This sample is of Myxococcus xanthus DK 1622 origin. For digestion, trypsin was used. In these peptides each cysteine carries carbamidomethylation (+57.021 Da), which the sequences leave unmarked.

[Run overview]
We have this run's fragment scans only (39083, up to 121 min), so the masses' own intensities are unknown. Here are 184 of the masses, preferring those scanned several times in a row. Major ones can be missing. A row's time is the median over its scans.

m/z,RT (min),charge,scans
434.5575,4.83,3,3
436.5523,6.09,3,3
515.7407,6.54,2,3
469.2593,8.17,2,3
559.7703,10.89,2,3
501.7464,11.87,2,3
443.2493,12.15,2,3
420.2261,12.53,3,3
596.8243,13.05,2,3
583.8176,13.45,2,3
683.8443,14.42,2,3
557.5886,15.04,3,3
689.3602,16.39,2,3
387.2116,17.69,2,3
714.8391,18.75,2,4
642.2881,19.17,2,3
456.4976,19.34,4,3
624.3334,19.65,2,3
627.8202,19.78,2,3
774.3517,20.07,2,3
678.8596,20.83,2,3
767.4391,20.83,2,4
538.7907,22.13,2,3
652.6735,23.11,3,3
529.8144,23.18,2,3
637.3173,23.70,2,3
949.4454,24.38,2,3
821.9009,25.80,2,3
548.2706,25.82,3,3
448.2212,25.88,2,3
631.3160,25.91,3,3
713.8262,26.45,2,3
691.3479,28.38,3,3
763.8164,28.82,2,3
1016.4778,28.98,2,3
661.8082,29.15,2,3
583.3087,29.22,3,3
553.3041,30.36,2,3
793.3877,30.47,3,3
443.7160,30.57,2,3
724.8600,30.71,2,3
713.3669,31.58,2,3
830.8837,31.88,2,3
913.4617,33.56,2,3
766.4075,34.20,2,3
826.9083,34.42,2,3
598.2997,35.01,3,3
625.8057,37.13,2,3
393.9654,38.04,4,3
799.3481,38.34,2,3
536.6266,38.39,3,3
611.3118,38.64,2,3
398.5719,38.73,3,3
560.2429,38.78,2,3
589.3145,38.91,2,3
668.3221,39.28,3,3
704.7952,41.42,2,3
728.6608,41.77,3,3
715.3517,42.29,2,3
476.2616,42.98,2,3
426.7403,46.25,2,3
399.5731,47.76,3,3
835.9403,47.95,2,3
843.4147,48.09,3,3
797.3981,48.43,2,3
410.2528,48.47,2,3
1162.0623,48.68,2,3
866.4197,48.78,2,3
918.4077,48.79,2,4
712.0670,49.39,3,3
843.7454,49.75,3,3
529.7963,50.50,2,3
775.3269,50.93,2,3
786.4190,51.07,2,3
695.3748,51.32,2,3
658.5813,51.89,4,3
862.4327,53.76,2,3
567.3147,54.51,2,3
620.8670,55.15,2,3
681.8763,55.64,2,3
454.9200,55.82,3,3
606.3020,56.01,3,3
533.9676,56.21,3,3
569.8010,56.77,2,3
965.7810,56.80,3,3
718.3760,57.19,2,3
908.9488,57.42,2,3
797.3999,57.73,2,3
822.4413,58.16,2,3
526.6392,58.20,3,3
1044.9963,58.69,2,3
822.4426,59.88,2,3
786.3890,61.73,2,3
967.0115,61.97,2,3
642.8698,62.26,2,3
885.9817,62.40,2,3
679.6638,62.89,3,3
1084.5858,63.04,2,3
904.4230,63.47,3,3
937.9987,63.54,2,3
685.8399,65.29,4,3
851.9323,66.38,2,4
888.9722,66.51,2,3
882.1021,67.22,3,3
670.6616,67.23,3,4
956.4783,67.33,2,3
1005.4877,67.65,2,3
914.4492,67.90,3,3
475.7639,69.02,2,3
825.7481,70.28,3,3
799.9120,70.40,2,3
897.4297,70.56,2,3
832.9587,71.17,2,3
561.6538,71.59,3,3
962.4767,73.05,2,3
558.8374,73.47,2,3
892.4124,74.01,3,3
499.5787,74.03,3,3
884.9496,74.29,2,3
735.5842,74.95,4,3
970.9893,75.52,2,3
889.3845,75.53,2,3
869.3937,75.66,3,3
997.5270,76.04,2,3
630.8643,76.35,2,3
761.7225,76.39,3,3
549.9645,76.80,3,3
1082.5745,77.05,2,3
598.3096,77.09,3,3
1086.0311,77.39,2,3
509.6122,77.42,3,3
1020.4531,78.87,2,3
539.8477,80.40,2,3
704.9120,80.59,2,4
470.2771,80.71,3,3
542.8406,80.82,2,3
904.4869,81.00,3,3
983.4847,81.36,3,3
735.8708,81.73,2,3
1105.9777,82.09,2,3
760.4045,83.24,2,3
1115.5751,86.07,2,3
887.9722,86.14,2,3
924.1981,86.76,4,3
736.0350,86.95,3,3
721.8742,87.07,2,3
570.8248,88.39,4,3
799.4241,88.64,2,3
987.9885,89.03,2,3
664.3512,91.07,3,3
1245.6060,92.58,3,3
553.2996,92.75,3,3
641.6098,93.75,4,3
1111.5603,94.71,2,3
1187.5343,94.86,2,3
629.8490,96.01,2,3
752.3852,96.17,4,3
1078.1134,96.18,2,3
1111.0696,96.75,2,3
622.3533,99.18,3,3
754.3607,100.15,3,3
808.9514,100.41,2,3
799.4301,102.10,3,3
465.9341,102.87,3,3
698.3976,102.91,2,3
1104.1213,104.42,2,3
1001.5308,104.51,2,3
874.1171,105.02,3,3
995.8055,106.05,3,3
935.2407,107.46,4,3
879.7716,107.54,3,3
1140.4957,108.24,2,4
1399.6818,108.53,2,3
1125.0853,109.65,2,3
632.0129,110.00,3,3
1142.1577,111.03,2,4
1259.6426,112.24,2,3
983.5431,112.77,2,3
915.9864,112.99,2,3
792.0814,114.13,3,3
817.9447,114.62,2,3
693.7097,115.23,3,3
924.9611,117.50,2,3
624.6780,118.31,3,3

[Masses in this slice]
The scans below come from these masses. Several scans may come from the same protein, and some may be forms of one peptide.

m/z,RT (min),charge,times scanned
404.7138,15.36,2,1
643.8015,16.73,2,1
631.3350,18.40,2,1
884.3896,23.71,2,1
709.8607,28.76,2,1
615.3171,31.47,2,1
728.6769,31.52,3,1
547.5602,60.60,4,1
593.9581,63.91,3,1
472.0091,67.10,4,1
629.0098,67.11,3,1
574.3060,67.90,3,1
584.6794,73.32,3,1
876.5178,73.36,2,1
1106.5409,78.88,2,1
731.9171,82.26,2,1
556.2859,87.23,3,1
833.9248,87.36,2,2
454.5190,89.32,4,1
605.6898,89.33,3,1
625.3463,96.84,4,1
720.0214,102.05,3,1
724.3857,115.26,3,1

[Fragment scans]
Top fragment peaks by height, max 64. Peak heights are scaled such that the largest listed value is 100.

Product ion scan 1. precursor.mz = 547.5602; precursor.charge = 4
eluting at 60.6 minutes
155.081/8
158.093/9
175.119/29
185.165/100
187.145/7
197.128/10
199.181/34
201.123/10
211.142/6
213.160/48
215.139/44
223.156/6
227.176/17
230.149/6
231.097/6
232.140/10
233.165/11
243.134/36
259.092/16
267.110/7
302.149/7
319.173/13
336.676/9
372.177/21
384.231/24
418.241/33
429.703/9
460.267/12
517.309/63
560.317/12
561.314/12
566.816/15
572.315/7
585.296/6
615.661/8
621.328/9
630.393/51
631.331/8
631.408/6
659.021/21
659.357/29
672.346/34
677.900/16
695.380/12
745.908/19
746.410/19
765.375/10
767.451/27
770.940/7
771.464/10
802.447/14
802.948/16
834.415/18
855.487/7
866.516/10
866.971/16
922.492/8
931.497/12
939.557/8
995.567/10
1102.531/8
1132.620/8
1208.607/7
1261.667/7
Ions assigned: 185.165 = a2, 517.309 = y5, 630.393 = y6, 213.160 = b2, 215.139 = internal LT, 243.134 = internal LE, 199.181 = internal LL-CO, 418.241 = y4, 659.357 = y17(3+)+i, 175.119 = y1, 767.451 = y7, 384.231 = y7(2+), 659.021 = y17(3+), 372.177 = internal LEE, 746.410 = y13(2+)+i, 745.908 = y13(2+), 227.176 = internal LL, 866.971 = y15(2+), 259.092 = internal EE, 802.948 = y14(2+)+i, 566.816 = y10(2+), 802.447 = y14(2+), 319.173 = y3, 931.497 = y16(2+), 695.380 = y12(2+), 866.516 = y8, 232.140 = y2, 995.567 = y9, 197.128 = internal LT-H2O, 621.328 = y16(3+), 158.093 = y1-NH3, 631.331 = y11(2+), 1132.620 = y10, 922.492 = y16-H2O(2+), 302.149 = y3-NH3, 267.110 = internal EH, 187.145 = internal LT-CO, 1261.667 = y11, 231.097 = internal EE-CO, 230.149 = internal TK
Top hit: VLLEELTKEHEVHIVVSGR
Estimated confidence: almost certain, 99%

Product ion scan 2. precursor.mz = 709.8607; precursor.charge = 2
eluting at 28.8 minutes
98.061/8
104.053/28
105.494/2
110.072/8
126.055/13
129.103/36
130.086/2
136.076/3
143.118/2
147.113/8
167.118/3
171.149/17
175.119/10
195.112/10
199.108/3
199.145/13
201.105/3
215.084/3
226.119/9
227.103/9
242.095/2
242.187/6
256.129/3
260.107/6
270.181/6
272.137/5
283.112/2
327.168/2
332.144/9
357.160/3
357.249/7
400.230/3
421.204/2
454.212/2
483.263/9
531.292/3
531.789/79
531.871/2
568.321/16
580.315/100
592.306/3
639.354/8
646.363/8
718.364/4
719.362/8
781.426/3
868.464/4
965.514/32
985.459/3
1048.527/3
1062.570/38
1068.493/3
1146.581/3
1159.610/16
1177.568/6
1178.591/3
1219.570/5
Ions assigned: 580.315 = y13(2+), 531.789 = y12(2+), 1062.570 = y12, 965.514 = y11, 104.053 = M immonium, 568.321 = y6, 195.112 = internal PP, 175.119 = y1, 483.263 = y11(2+), 226.119 = internal APG, 639.354 = y7, 260.107 = b3, 868.464 = y10, 781.426 = y9, 400.230 = y4, 167.118 = internal PP-CO, 357.160 = b4, 256.129 = internal PSA, 242.095 = b3-H2O, 454.212 = b5, 327.168 = internal PSAA
Top hit: GAMPPPSAAAPAPGAR
Estimated confidence: highly likely, 90%

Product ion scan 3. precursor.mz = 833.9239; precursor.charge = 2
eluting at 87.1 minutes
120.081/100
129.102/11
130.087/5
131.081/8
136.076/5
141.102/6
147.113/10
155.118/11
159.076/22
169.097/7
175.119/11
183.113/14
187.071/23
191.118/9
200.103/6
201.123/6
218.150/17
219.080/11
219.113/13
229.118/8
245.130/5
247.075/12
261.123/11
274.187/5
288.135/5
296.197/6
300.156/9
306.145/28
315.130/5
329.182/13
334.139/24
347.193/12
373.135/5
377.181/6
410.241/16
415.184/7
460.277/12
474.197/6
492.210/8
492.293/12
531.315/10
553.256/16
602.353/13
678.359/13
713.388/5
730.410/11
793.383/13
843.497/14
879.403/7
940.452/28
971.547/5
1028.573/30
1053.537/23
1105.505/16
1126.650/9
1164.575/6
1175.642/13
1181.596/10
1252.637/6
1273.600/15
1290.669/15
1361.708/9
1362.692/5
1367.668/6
Ions assigned: 120.081 = F immonium, 1028.573 = y10, 306.145 = b3, 334.139 = internal FAD, 187.071 = internal AD, 159.076 = b2, 218.150 = y2, 1290.669 = y12, 843.497 = y8, 602.353 = y6, 329.182 = y3-H2O, 1175.642 = y11, 219.113 = internal AF, 347.193 = y3, 460.277 = y4, 129.102 = y1-H2O, 730.410 = y7, 531.315 = y5, 147.113 = y1, 1361.708 = y13, 191.118 = internal AF-CO, 492.210 = b5, 131.081 = a2, 200.103 = internal QA, 474.197 = b5-H2O, 201.123 = y2-NH3, 377.181 = b4, 713.388 = y7-NH3, 971.547 = y9, 288.135 = b3-H2O, 130.087 = y1-NH3
Top hit: SAFADFGQLQAAIEAK
Estimated confidence: almost certain, 99%

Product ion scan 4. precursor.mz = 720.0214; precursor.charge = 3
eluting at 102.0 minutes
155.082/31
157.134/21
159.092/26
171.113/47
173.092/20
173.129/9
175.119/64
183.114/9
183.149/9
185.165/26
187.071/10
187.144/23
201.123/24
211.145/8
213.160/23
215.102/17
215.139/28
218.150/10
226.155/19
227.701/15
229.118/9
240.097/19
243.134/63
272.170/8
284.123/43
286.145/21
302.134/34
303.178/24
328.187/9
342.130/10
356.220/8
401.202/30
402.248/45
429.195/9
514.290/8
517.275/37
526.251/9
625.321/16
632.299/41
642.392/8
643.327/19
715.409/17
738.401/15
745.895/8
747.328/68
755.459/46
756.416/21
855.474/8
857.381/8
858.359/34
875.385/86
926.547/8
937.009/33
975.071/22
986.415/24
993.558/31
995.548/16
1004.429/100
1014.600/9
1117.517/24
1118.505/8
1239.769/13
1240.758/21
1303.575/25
Ions assigned: 1004.429 = y8, 875.385 = y7, 747.328 = y6, 175.119 = y1, 243.134 = internal LE, 402.248 = y3, 284.123 = b3-H2O, 632.299 = y5, 517.275 = y4, 858.359 = y7-NH3, 302.134 = b3, 155.082 = b2-H2O, 401.202 = b4, 215.139 = internal LE-CO, 185.165 = internal VL-CO, 1303.575 = y11, 1117.517 = y9, 986.415 = y8-H2O, 303.178 = y2, 201.123 = internal EV-CO, 213.160 = internal VL, 756.416 = b7, 173.092 = b2, 643.327 = b6, 215.102 = internal VD, 625.321 = b6-H2O, 738.401 = b7-H2O, 187.071 = internal DA, 429.195 = y7-H2O(2+), 328.187 = internal LVD, 229.118 = internal EV, 514.290 = b5, 857.381 = y7-H2O, 855.474 = b8, 356.220 = internal LEL
Top hit: ATEVLELVDALEQDDDVQR
Estimated confidence: almost certain, 99%

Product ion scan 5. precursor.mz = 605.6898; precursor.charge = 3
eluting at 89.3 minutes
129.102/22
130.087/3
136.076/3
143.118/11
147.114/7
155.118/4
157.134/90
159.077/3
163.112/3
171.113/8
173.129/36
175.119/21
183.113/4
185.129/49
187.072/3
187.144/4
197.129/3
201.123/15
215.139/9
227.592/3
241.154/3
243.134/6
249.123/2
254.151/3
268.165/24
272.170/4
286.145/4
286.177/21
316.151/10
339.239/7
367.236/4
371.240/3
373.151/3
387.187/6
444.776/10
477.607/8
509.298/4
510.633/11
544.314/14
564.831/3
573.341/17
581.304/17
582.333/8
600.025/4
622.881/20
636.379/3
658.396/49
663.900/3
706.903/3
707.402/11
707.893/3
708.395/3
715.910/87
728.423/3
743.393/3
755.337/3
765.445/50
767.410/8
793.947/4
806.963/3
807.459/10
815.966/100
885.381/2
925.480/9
Ions assigned: 815.966 = y14(2+), 157.134 = a2, 715.910 = y12(2+), 765.445 = y13(2+), 185.129 = b2, 658.396 = y11(2+), 173.129 = internal TV-CO, 268.165 = b3-H2O, 286.177 = b3, 175.119 = y1, 622.881 = y10(2+), 573.341 = y9(2+), 201.123 = internal TV, 544.314 = y14(3+), 707.402 = y12-NH3(2+), 143.118 = internal AV-CO, 510.633 = y13(3+), 316.151 = internal TVD, 807.459 = y14-NH3(2+), 444.776 = y7(2+), 215.139 = internal LT, 171.113 = internal AV, 387.187 = internal TVDA, 367.236 = b4-H2O, 187.144 = internal LT-CO, 272.170 = y2, 183.113 = internal TV-H2O, 509.298 = y8(2+), 806.963 = y14-H2O(2+), 187.072 = internal DA, 197.129 = internal VP, 706.903 = y12-H2O(2+), 564.831 = y9-NH3(2+), 371.240 = y3, 159.077 = internal DA-CO
Top hit: ALTVDAVKEFLTRVPR
Estimated confidence: almost certain, 99%

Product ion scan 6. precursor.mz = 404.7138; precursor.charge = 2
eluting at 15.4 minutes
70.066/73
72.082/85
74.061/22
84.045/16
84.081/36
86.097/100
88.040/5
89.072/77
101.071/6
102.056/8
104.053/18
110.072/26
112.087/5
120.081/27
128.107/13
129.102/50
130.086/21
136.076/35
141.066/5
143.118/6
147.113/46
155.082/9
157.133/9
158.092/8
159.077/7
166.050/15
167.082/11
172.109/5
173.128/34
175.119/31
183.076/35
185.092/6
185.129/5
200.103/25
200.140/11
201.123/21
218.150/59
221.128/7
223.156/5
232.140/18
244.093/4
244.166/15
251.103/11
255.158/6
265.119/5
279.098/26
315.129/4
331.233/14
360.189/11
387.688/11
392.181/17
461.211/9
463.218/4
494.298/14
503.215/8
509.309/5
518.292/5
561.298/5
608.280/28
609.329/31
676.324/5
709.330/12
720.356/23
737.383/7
Ions assigned: 86.097 = L/I immonium, 218.150 = y2, 129.102 = y1-H2O, 147.113 = y1, 84.081 = K-NH3 immonium, 136.076 = Y immonium, 183.076 = b2-NH3, 609.329 = y5, 200.103 = b2, 720.356 = y6-NH3, 201.123 = y2-NH3, 130.086 = y1-NH3, 392.181 = internal DYL, 84.045 = Q-NH3 immonium, 494.298 = y4, 331.233 = y3, 360.189 = y6-H2O(2+), 200.140 = y2-H2O, 737.383 = y6, 101.071 = Q immonium, 88.040 = D immonium, 172.109 = a2, 315.129 = b3, 463.218 = internal DYLA
Top hit: AQDYLAK
Estimated confidence: almost certain, 99%

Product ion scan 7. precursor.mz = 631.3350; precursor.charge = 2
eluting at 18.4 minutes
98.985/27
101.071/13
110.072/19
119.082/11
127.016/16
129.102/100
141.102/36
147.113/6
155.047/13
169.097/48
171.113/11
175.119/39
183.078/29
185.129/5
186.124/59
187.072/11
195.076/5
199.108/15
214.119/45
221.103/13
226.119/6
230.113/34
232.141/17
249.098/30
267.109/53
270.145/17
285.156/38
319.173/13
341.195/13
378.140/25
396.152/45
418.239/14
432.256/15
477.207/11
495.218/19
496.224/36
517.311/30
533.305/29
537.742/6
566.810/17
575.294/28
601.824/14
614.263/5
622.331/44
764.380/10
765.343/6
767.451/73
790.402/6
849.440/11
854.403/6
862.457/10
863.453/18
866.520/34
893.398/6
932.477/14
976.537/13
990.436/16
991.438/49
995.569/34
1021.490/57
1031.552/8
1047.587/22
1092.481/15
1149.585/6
Compared with scan 1, the neutral mass is about 925.56 Da lighter. Shared peaks include scan 1's y2, y3, y4, y5, y7, y8, y9 and y10(2+).
Ions assigned: 767.451 = y7, 267.109 = b2, 396.152 = b3, 622.331 = precursor-H2O(2+), 175.119 = y1, 866.520 = y8, 995.569 = y9, 517.311 = y5, 249.098 = b2-H2O, 378.140 = b3-H2O, 110.072 = H immonium, 495.218 = b4, 232.141 = y2, 566.810 = y10(2+), 418.239 = y4, 319.173 = y3, 477.207 = b4-H2O, 614.263 = b5-H2O
Top hit: EHEVHIVVSGR
Estimated confidence: almost certain, 99%

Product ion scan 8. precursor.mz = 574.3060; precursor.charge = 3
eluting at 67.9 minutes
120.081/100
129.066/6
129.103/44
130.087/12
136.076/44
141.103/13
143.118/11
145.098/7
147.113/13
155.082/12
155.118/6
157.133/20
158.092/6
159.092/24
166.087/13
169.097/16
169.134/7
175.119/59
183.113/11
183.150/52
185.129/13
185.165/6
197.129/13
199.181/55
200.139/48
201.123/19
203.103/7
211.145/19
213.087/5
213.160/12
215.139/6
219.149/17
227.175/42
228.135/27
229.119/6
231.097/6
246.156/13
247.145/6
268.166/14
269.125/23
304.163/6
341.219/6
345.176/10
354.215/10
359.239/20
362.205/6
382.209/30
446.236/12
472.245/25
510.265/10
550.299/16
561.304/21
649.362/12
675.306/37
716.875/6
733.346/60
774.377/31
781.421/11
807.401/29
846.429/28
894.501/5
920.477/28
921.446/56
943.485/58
Ions assigned: none
Top hit: unidentified

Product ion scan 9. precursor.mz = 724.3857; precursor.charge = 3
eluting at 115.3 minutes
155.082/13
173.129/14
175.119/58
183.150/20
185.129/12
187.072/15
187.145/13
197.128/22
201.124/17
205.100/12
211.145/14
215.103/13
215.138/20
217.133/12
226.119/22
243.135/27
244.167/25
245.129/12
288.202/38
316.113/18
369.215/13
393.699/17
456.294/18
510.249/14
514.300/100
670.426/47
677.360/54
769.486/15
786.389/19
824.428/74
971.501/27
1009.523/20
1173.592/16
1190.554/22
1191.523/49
Ions assigned: 514.300 = y4, 824.428 = y6, 175.119 = y1, 677.360 = y5, 288.202 = y2, 971.501 = y7, 243.135 = internal EL, 226.119 = internal PGA, 215.138 = internal EL-CO, 183.150 = a2, 786.389 = b7, 201.124 = internal VT, 393.699 = b7(2+), 1173.592 = y9, 211.145 = b2, 510.249 = internal PGAFH, 173.129 = internal VT-CO, 155.082 = internal PG
Top hit: LPGAFHYLVTTFFYPELR
Estimated confidence: almost certain, 99%

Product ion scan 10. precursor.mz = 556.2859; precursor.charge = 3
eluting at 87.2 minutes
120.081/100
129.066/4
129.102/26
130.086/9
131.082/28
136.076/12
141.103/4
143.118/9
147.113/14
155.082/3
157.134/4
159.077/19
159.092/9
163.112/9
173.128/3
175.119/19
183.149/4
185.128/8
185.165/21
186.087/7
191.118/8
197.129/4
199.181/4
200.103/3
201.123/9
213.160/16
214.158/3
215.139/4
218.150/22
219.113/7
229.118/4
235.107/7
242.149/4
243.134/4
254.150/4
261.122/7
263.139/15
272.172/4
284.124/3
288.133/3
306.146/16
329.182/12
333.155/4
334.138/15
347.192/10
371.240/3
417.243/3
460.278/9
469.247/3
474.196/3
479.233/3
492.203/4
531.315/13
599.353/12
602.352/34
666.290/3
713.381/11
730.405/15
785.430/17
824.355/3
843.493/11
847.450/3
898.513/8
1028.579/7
Same neutral mass as scan 3, in a different charge state and at about the same time. Recurring here: scan 3's y2, y3, y4, y5, y6, y7, y8 and y10.
Ions assigned: 120.081 = F immonium, 602.352 = y6, 131.082 = a2, 129.102 = y1-H2O, 218.150 = y2, 159.077 = b2, 306.146 = b3, 730.405 = y7, 334.138 = internal FAD, 147.113 = y1, 531.315 = y5, 329.182 = y3-H2O, 843.493 = y8, 713.381 = y7-NH3, 347.192 = y3, 130.086 = y1-NH3, 201.123 = y2-NH3, 460.278 = y4, 191.118 = internal AF-CO, 185.128 = internal AI, 1028.579 = y10, 219.113 = internal AF, 186.087 = internal GQ, 333.155 = internal FGQ, 243.134 = internal IE, 157.134 = internal AI-CO, 242.149 = internal QL, 215.139 = internal IE-CO, 474.196 = b5-H2O, 200.103 = internal QA, 824.355 = b8, 288.133 = b3-H2O
Top hit: SAFADFGQLQAAIEAK
Estimated confidence: almost certain, 99%

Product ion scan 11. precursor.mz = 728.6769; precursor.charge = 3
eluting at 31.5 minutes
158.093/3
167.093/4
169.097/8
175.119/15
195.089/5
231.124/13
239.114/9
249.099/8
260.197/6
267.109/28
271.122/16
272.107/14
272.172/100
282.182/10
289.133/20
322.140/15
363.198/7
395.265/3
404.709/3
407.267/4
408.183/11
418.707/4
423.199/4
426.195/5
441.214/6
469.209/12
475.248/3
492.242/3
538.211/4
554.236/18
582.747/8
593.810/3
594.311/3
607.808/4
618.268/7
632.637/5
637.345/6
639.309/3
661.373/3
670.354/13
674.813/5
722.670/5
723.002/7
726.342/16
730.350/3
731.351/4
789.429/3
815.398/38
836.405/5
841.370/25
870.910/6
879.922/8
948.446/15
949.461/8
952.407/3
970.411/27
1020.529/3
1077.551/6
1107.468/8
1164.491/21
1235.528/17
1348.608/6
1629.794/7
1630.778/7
Ions assigned: 815.398 = y15(2+), 267.109 = internal HE, 970.411 = y8, 841.370 = y7, 1164.491 = y10, 289.133 = b2, 554.236 = y9(2+), 1235.528 = y11, 726.342 = y6, 271.122 = b2-H2O, 175.119 = y1, 948.446 = y17(2+), 272.107 = b2-NH3, 408.183 = b3-H2O, 282.182 = internal PAL, 239.114 = internal HE-CO, 582.747 = y10(2+), 249.099 = internal HE-H2O, 1107.468 = y9, 169.097 = internal PA, 879.922 = y16(2+), 618.268 = y11(2+), 1629.794 = y15, 363.198 = y3, 723.002 = precursor-NH3(3+), 870.910 = y16-H2O(2+), 1348.608 = y12, 1077.551 = b10, 674.813 = y12(2+), 632.637 = y17(3+), 836.405 = b7, 426.195 = b3, 722.670 = precursor-H2O(3+), 195.089 = internal GH, 418.707 = b7(2+), 167.093 = internal GH-CO, 538.211 = b4-NH3, 607.808 = b11(2+), 731.351 = y13(2+), 492.242 = y4, 395.265 = internal PALL, 475.248 = b8(2+), 1020.529 = b9, 639.309 = y5, 952.407 = y8-H2O, 158.093 = y1-NH3
Top hit: CKHEPALLAGHEDSFETSR
Estimated confidence: almost certain, 99%

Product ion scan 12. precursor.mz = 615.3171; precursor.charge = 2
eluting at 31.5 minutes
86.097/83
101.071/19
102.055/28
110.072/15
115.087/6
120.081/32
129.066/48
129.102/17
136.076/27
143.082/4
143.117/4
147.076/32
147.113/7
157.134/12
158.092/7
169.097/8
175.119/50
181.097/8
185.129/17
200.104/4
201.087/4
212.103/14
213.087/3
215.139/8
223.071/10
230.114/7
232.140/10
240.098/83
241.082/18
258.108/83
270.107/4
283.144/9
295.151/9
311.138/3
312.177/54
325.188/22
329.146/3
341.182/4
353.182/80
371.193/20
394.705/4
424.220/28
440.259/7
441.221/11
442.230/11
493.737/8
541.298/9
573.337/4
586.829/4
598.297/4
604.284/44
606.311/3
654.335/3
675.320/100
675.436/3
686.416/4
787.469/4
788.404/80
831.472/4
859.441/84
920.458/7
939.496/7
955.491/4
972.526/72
Ions assigned: 675.320 = y5, 859.441 = y7, 240.098 = b2-H2O, 86.097 = L/I immonium, 258.108 = b2, 788.404 = y6, 353.182 = b3-H2O, 972.526 = y8, 312.177 = y2, 175.119 = y1, 604.284 = y4, 424.220 = b4-H2O, 102.055 = a1, 136.076 = Y immonium, 371.193 = b3, 101.071 = Q immonium, 241.082 = b2-NH3, 185.129 = internal LA, 110.072 = H immonium, 157.134 = internal LA-CO, 441.221 = y3, 442.230 = b4, 295.151 = y2-NH3, 230.114 = a2, 158.092 = y1-NH3, 394.705 = y6(2+), 955.491 = y8-NH3, 606.311 = precursor-H2O(2+)
Top hit: EQLALAYEHR
Estimated confidence: almost certain, 99%

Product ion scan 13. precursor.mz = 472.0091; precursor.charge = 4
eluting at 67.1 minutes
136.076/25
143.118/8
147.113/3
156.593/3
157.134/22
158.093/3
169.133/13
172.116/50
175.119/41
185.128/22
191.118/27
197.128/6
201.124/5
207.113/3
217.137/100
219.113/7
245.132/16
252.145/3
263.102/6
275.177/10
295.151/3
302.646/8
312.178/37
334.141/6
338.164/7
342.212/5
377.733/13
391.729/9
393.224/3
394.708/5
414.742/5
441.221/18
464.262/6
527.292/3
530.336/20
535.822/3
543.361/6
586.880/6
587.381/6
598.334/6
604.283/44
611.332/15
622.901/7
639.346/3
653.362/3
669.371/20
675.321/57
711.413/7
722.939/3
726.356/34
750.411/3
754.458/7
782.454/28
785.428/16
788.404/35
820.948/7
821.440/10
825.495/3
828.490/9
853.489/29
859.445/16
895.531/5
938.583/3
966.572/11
Relative to scan 12, the neutral mass is about 655.39 Da heavier. Shared peaks include scan 12's y1, y2, y3, y4, y5, y6, y6(2+) and y7.
Ions assigned: 217.137 = a2, 675.321 = y5, 604.283 = y4, 175.119 = y1, 312.178 = y2, 788.404 = y6, 136.076 = Y immonium, 157.134 = internal LA-CO, 185.128 = internal LA, 441.221 = y3, 245.132 = b2, 785.428 = b7, 859.445 = y7, 302.646 = y4(2+), 820.948 = y14(2+), 338.164 = y5(2+), 394.708 = y6(2+), 158.093 = y1-NH3, 527.292 = internal LREQ, 393.224 = b7(2+), 295.151 = y2-NH3, 156.593 = y2(2+)
Top hit: MLAALREQLALAYEHR
Estimated confidence: almost certain, 99%

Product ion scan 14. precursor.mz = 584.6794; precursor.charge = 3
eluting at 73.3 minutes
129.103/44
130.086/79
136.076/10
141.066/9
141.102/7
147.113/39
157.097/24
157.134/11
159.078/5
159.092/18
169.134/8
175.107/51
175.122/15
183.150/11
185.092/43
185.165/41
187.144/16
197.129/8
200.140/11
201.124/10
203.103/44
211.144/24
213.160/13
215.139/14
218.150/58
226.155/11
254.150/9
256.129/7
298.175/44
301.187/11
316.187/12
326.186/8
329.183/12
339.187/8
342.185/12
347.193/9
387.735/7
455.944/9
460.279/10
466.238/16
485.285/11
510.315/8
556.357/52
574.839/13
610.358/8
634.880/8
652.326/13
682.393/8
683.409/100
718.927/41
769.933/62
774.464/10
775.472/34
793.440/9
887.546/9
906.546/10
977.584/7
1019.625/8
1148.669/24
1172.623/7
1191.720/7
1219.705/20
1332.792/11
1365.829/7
Ions assigned: 683.409 = y12(2+), 130.086 = y1-NH3, 218.150 = y2, 175.107 = a2, 203.103 = b2, 129.103 = y1-H2O, 298.175 = b3-H2O, 185.092 = b2-H2O, 718.927 = y13(2+), 147.113 = y1, 775.472 = y14(2+), 187.144 = internal TL-CO, 215.139 = internal TL, 316.187 = b3, 329.183 = y3-H2O, 200.140 = y2-H2O, 201.124 = y2-NH3, 460.279 = y4, 347.193 = y3, 197.129 = internal TL-H2O, 634.880 = y11(2+), 256.129 = internal APS
Top hit: TTLAPSILRPEILEAK
Estimated confidence: almost certain, 99%

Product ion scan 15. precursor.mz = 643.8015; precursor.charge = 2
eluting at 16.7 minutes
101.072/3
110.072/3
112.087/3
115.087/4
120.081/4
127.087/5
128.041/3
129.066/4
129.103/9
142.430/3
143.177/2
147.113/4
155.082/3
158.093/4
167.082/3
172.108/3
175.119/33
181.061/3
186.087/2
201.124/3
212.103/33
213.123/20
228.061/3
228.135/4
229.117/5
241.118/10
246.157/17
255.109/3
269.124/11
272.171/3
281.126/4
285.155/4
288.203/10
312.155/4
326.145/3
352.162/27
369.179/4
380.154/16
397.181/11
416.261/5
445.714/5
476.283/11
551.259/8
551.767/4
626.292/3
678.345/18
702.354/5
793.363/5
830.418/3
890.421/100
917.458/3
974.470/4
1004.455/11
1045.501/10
Ions assigned: 890.421 = y8, 212.103 = internal PN, 175.119 = y1, 678.345 = y6, 380.154 = b5-NH3, 476.283 = y4, 1004.455 = y9, 269.124 = internal GPN, 397.181 = b5, 288.203 = y2, 551.259 = y10(2+), 445.714 = y8(2+), 127.087 = internal GP-CO, 793.363 = y7, 129.066 = b2, 158.093 = a3, 326.145 = internal GGPN, 155.082 = internal GP, 112.087 = R-NH3 immonium, 101.072 = a2, 186.087 = b3
Top hit: AGGPNPDSN[Deamidated]STLR
Estimated confidence: almost certain, 98%

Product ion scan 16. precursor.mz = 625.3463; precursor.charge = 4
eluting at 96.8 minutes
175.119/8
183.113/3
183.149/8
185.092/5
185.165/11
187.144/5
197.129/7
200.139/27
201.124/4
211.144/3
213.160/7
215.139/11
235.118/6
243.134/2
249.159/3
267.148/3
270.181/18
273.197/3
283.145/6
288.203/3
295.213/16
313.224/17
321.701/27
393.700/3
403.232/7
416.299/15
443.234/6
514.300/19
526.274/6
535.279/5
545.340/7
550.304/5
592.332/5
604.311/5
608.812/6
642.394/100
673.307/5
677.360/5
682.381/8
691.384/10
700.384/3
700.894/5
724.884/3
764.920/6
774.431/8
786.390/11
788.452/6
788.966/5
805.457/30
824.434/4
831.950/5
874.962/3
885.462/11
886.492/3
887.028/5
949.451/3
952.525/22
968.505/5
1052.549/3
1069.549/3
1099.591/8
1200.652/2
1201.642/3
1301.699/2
Ions assigned: 642.394 = y5, 805.457 = y6, 200.139 = b2, 321.701 = y5(2+), 952.525 = y7, 313.224 = b3, 295.213 = b3-H2O, 416.299 = y3, 185.165 = internal LV-CO, 215.139 = internal EL-CO, 691.384 = b13-H2O(2+), 1099.591 = y8, 183.149 = internal LP-CO, 197.129 = b4-NH3(2+), 545.340 = y4, 403.232 = y6(2+), 213.160 = internal LV, 764.920 = b14-H2O(2+), 968.505 = b9-NH3, 673.307 = internal PGAFHY, 550.304 = y8(2+), 201.124 = internal VT, 183.113 = b2-NH3, 211.144 = internal LP, 1301.699 = y10, 243.134 = internal EL, 1200.652 = y9
Top hit: AKLPGAFHYLVTTFFYPELRK
Estimated confidence: almost certain, 99%

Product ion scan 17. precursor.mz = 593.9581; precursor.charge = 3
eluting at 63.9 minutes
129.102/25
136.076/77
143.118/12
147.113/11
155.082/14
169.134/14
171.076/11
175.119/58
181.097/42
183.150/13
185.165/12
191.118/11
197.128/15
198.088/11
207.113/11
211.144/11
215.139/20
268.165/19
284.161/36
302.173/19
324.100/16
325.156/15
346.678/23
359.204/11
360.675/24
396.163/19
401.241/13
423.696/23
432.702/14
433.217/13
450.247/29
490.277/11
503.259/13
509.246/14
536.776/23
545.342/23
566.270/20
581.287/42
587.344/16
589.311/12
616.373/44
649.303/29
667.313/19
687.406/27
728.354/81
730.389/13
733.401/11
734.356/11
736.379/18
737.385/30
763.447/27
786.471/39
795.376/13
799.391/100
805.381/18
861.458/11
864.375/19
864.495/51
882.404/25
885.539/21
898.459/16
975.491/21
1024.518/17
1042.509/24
Ions assigned: 799.391 = y6, 728.354 = y5, 175.119 = y1, 581.287 = y4, 450.247 = y3, 649.303 = b7-H2O, 882.404 = b10, 1042.509 = y9, 360.675 = b8-H2O(2+), 566.270 = b6, 396.163 = b4, 667.313 = b7, 898.459 = y7, 325.156 = b7-H2O(2+), 432.702 = b10-H2O(2+), 509.246 = b5, 795.376 = b9, 433.217 = y3-NH3
Top hit: HSGNLGTAGSVAFMFQR
Estimated confidence: almost certain, 99%

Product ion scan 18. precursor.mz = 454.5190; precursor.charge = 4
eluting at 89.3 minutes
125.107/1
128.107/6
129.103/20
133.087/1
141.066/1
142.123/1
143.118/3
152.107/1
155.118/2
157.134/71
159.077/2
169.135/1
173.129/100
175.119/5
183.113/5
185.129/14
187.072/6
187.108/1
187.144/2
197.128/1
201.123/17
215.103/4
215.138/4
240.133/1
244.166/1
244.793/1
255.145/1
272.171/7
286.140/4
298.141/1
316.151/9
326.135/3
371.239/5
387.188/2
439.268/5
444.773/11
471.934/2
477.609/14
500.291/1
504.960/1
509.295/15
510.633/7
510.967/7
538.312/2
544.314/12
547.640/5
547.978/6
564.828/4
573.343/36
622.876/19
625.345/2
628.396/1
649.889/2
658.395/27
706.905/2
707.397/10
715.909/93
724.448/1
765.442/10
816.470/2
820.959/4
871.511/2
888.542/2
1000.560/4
Same neutral mass as scan 5, at another charge and at about the same time. Recurring here: scan 5's y8(2+), y9(2+), y10(2+), y11(2+), y12(2+), y13(2+), y13(3+) and y14(3+).
Ions assigned: 173.129 = internal TV-CO, 715.909 = y12(2+), 157.134 = a2, 573.343 = y9(2+), 658.395 = y11(2+), 622.876 = y10(2+), 201.123 = internal TV, 509.295 = y8(2+), 185.129 = b2, 477.609 = y12(3+), 544.314 = y14(3+), 444.773 = y7(2+), 707.397 = y12-NH3(2+), 765.442 = y13(2+), 316.151 = internal TVD, 510.967 = y13(3+)+i, 510.633 = y13(3+), 272.171 = y2, 187.072 = internal DA, 183.113 = internal TV-H2O, 175.119 = y1, 439.268 = y11(3+), 371.239 = y3, 1000.560 = y8-NH3, 215.103 = internal VD, 564.828 = y9-NH3(2+), 286.140 = internal VDA, 215.138 = internal LT, 706.905 = y12-H2O(2+), 159.077 = internal DA-CO, 187.144 = internal LT-CO, 888.542 = y7, 871.511 = y7-NH3, 649.889 = y11-NH3(2+), 387.188 = internal TVDA, 724.448 = y6-NH3, 197.128 = internal VP, 298.141 = internal TVD-H2O, 500.291 = y8-H2O(2+), 187.108 = internal VD-CO, 255.145 = y2-NH3, 169.135 = internal VP-CO
Top hit: ALTVDAVKEFLTRVPR
Estimated confidence: almost certain, 99%

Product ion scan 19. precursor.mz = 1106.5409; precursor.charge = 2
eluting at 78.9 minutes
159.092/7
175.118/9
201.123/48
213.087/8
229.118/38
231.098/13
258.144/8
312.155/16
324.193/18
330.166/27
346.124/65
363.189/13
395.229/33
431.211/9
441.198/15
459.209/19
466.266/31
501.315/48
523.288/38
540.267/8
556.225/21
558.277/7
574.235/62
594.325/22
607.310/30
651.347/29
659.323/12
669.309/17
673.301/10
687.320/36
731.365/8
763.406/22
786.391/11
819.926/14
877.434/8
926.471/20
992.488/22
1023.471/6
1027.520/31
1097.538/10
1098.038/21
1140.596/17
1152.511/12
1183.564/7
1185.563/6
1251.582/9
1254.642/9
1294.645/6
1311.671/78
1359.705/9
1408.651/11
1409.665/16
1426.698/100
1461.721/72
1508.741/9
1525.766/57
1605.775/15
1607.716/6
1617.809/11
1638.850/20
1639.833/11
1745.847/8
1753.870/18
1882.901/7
Ions assigned: 1426.698 = y12, 1311.671 = y11, 346.124 = internal TED, 574.235 = b5, 1525.766 = y13, 201.123 = a2, 229.118 = b2, 687.320 = b6, 1027.520 = y8, 607.310 = y5, 330.166 = b3, 992.488 = y17(2+), 763.406 = y6, 1098.038 = precursor-NH3(2+), 556.225 = b5-H2O, 1638.850 = y14, 926.471 = y7, 459.209 = b4, 1753.870 = y15, 1140.596 = y9, 669.309 = b6-H2O, 312.155 = b3-H2O, 1409.665 = y12-NH3, 441.198 = b4-H2O, 1605.775 = b14, 819.926 = y14(2+), 231.098 = internal TE, 363.189 = y3, 659.323 = a6, 786.391 = b7, 1097.538 = precursor-H2O(2+), 431.211 = a4, 1254.642 = y10, 1508.741 = y13-NH3, 258.144 = y2-H2O, 213.087 = internal TE-H2O, 877.434 = y15(2+), 1882.901 = y16, 1294.645 = y11-NH3, 1185.563 = b11
Top hit: DITEDLVDGNLTYRPFSEK
Estimated confidence: almost certain, 99%

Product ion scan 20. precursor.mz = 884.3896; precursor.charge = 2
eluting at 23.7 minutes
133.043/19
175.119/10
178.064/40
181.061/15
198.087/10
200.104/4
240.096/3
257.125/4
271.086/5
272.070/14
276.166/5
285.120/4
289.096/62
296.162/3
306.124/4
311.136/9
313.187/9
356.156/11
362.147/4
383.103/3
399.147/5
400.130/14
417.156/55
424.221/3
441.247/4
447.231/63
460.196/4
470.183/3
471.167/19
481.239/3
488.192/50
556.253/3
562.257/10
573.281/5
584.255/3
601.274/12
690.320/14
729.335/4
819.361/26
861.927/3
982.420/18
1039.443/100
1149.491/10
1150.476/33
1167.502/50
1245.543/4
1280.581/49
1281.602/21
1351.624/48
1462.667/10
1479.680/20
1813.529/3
Ions assigned: 1039.443 = y9, 447.231 = y4, 289.096 = b2, 417.156 = b3, 1167.502 = y10, 488.192 = b4, 1280.581 = y11, 1351.624 = y12, 1150.476 = y10-NH3, 819.361 = y7, 1479.680 = y13, 471.167 = b4-NH3, 133.043 = a1, 982.420 = y8, 272.070 = b2-NH3, 400.130 = b3-NH3, 690.320 = y6, 601.274 = b5, 175.119 = y1, 562.257 = y5, 1149.491 = y10-H2O, 1462.667 = y13-NH3, 313.187 = internal QAL, 276.166 = y2, 271.086 = b2-H2O, 399.147 = b3-H2O, 573.281 = a5, 200.104 = internal QA, 441.247 = internal QQAL, 257.125 = internal QQ, 460.196 = a4, 729.335 = b6, 470.183 = b4-H2O, 584.255 = y10(2+)
Top hit: CQQALQGYEQDGNTR
Estimated confidence: almost certain, 99%

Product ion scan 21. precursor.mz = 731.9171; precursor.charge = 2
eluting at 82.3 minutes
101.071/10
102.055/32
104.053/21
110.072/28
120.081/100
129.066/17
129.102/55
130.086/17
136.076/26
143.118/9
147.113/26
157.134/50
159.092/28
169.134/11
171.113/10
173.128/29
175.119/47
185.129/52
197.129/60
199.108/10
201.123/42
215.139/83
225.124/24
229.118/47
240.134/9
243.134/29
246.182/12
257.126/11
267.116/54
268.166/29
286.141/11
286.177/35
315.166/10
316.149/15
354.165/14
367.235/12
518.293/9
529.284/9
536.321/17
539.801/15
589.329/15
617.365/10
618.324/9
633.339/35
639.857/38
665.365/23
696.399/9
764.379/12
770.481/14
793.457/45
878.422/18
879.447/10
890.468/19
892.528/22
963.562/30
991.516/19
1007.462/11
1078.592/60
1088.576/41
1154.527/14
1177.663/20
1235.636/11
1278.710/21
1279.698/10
Relative to scan 18, the neutral mass is about 352.23 Da lighter. Recurring here: that scan's b2 and y1. Moved by the same mass, divided by the ion's charge: scan 18's y7 to 536.321 (y4 here), y12(2+) to 539.801 (y9(2+) here), y13(2+) to 589.329 (y10(2+) here).
Ions assigned: 120.081 = F immonium, 1078.592 = y9, 185.129 = b2, 157.134 = a2, 175.119 = y1, 793.457 = y6, 639.857 = y11(2+), 286.177 = b3, 102.055 = E immonium, 963.562 = y8, 268.166 = b3-H2O, 665.365 = y5, 892.528 = y7, 1278.710 = y11, 1177.663 = y10, 536.321 = y4, 316.149 = internal TVD, 589.329 = y10(2+), 539.801 = y9(2+), 367.235 = b4-H2O, 286.141 = internal VDA, 529.284 = b10-NH3(2+), 696.399 = y12(2+)
Top hit: ALTVDAVKEFLTR
Estimated confidence: almost certain, 99%
Another precursor seems to contribute: VEFPTSWVITER (2+), giving 229.118 = b2, 518.293 = y4, 617.365 = y5, 991.516 = y8, 1088.576 = y9

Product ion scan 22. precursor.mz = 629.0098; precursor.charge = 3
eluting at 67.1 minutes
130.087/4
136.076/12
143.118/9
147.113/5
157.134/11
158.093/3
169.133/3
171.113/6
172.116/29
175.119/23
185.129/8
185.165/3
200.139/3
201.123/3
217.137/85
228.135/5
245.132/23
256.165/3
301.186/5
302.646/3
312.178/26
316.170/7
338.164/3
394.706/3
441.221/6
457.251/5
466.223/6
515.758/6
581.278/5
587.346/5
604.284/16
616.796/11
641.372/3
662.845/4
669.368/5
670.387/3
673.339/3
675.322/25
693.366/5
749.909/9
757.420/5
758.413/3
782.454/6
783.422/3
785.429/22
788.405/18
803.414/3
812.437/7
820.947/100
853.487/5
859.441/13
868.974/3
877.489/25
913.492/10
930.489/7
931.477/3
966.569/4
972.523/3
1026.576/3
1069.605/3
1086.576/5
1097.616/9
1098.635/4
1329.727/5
Same neutral mass as scan 13, in a different charge state and at about the same time. Shared peaks include scan 13's y4, y4(2+), y5, y5(2+), y6, y6(2+), y7 and y14(2+).
Ions assigned: 820.947 = y14(2+), 217.137 = a2, 312.178 = y2, 675.322 = y5, 877.489 = y15(2+), 245.132 = b2, 175.119 = y1, 785.429 = b7, 788.405 = y6, 604.284 = y4, 859.441 = y7, 136.076 = Y immonium, 157.134 = internal LA-CO, 913.492 = b8, 1097.616 = b10, 749.909 = y12(2+), 185.129 = internal LA, 812.437 = y14-NH3(2+), 316.170 = b3, 441.221 = y3, 693.366 = y11(2+), 457.251 = b8(2+), 1026.576 = b9, 256.165 = internal LAA, 394.706 = y6(2+), 338.164 = y5(2+), 972.523 = y8, 158.093 = y1-NH3, 868.974 = y15-NH3(2+), 302.646 = y4(2+), 641.372 = b12(2+)
Top hit: MLAALREQLALAYEHR
Estimated confidence: almost certain, 99%

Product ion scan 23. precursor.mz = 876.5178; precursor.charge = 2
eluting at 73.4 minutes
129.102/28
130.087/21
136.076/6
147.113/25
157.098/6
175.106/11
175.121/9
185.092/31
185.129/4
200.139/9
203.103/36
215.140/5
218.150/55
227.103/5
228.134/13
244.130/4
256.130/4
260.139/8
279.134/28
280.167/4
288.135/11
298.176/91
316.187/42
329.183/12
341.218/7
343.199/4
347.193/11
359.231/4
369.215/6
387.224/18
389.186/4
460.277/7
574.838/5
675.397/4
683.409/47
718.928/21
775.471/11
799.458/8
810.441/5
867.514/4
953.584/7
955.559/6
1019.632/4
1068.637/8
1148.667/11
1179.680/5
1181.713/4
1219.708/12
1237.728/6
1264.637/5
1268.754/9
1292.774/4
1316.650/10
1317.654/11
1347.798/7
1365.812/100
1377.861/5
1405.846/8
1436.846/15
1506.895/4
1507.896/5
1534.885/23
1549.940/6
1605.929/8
The same neutral mass as scan 14, at another charge and at about the same time. The peaks in common include scan 14's b3, y1, y2, y3, y4, y12(2+), y13(2+) and y14(2+).
Ions assigned: 1365.812 = y12, 298.176 = b3-H2O, 218.150 = y2, 683.409 = y12(2+), 316.187 = b3, 203.103 = b2, 185.092 = b2-H2O, 129.102 = y1-H2O, 147.113 = y1, 1534.885 = b14, 718.928 = y13(2+), 130.087 = y1-NH3, 387.224 = b4, 1436.846 = y13, 329.183 = y3-H2O, 175.106 = a2, 775.471 = y14(2+), 347.193 = y3, 200.139 = y2-H2O, 1268.754 = y11, 1405.846 = b13, 1605.929 = b15, 799.458 = y7, 1068.637 = y9, 460.277 = y4, 1347.798 = y12-H2O, 953.584 = b9, 1549.940 = y14, 955.559 = y8, 369.215 = b4-H2O, 1179.680 = b11, 215.140 = internal TL, 1507.896 = a14+i, 227.103 = internal PE, 1506.895 = a14, 185.129 = internal LA, 256.130 = internal APS, 867.514 = precursor-H2O(2+), 359.231 = a4
Top hit: TTLAPSILRPEILEAK
Estimated confidence: almost certain, 99%

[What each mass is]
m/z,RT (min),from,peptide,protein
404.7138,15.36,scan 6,AQDYLAK,Teichoic acid biosynthesis protein (Q1DCG2)
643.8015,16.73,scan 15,AGGPNPDSN[Deamidated]STLR,MXAN_7062
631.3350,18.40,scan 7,EHEVHIVVSGR,Teichoic acid biosynthesis protein (Q1DCG2)
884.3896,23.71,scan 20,CQQALQGYEQDGNTR,Teichoic acid biosynthesis protein (Q1DCG2)
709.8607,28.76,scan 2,GAMPPPSAAAPAPGAR,-
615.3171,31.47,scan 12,EQLALAYEHR,Teichoic acid biosynthesis protein (Q1DCG2)
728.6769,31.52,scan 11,CKHEPALLAGHEDSFETSR,Teichoic acid biosynthesis protein (Q1DCG2)
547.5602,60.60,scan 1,VLLEELTKEHEVHIVVSGR,Teichoic acid biosynthesis protein (Q1DCG2)
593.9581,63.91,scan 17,HSGNLGTAGSVAFMFQR,MXAN_7062
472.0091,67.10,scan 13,MLAALREQLALAYEHR,Teichoic acid biosynthesis protein (Q1DCG2)
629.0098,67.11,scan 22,MLAALREQLALAYEHR,Teichoic acid biosynthesis protein (Q1DCG2)
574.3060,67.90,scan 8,unknown,-
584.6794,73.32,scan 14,TTLAPSILRPEILEAK,Teichoic acid biosynthesis protein (Q1DCG2)
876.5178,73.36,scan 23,TTLAPSILRPEILEAK,Teichoic acid biosynthesis protein (Q1DCG2)
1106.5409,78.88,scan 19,DITEDLVDGNLTYRPFSEK,Teichoic acid biosynthesis protein (Q1DCG2)
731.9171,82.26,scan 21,ALTVDAVKEFLTR,Teichoic acid biosynthesis protein (Q1DCG2)
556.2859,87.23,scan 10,SAFADFGQLQAAIEAK,MXAN_7062
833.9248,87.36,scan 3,SAFADFGQLQAAIEAK,MXAN_7062
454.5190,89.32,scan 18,ALTVDAVKEFLTRVPR,Teichoic acid biosynthesis protein (Q1DCG2)
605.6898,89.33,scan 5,ALTVDAVKEFLTRVPR,Teichoic acid biosynthesis protein (Q1DCG2)
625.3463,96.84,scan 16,AKLPGAFHYLVTTFFYPELRK,Teichoic acid biosynthesis protein (Q1DCG2)
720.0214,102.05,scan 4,ATEVLELVDALEQDDDVQR,MXAN_7062
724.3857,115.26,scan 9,LPGAFHYLVTTFFYPELR,Teichoic acid biosynthesis protein (Q1DCG2)

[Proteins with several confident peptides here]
- Scans 1, 5, 6, 7, 9, 11, 12, 13, 14, 16, 18, 19, 20, 21, 22 and 23: 13 peptides of Teichoic acid biosynthesis protein (MXAN_1404, Q1DCG2). These scans cover residues 20-45, 132-150, 155-175, 178-193, 231-249 and 309-355 of its 365 residues.
- Scans 3, 4, 10, 15 and 17: 4 peptides of Probable transcriptional regulatory protein MXAN_7062 (MXAN_7062, Q1CWP8). These scans cover residues 36-48, 117-133, 177-192 and 216-234 of its 240 residues.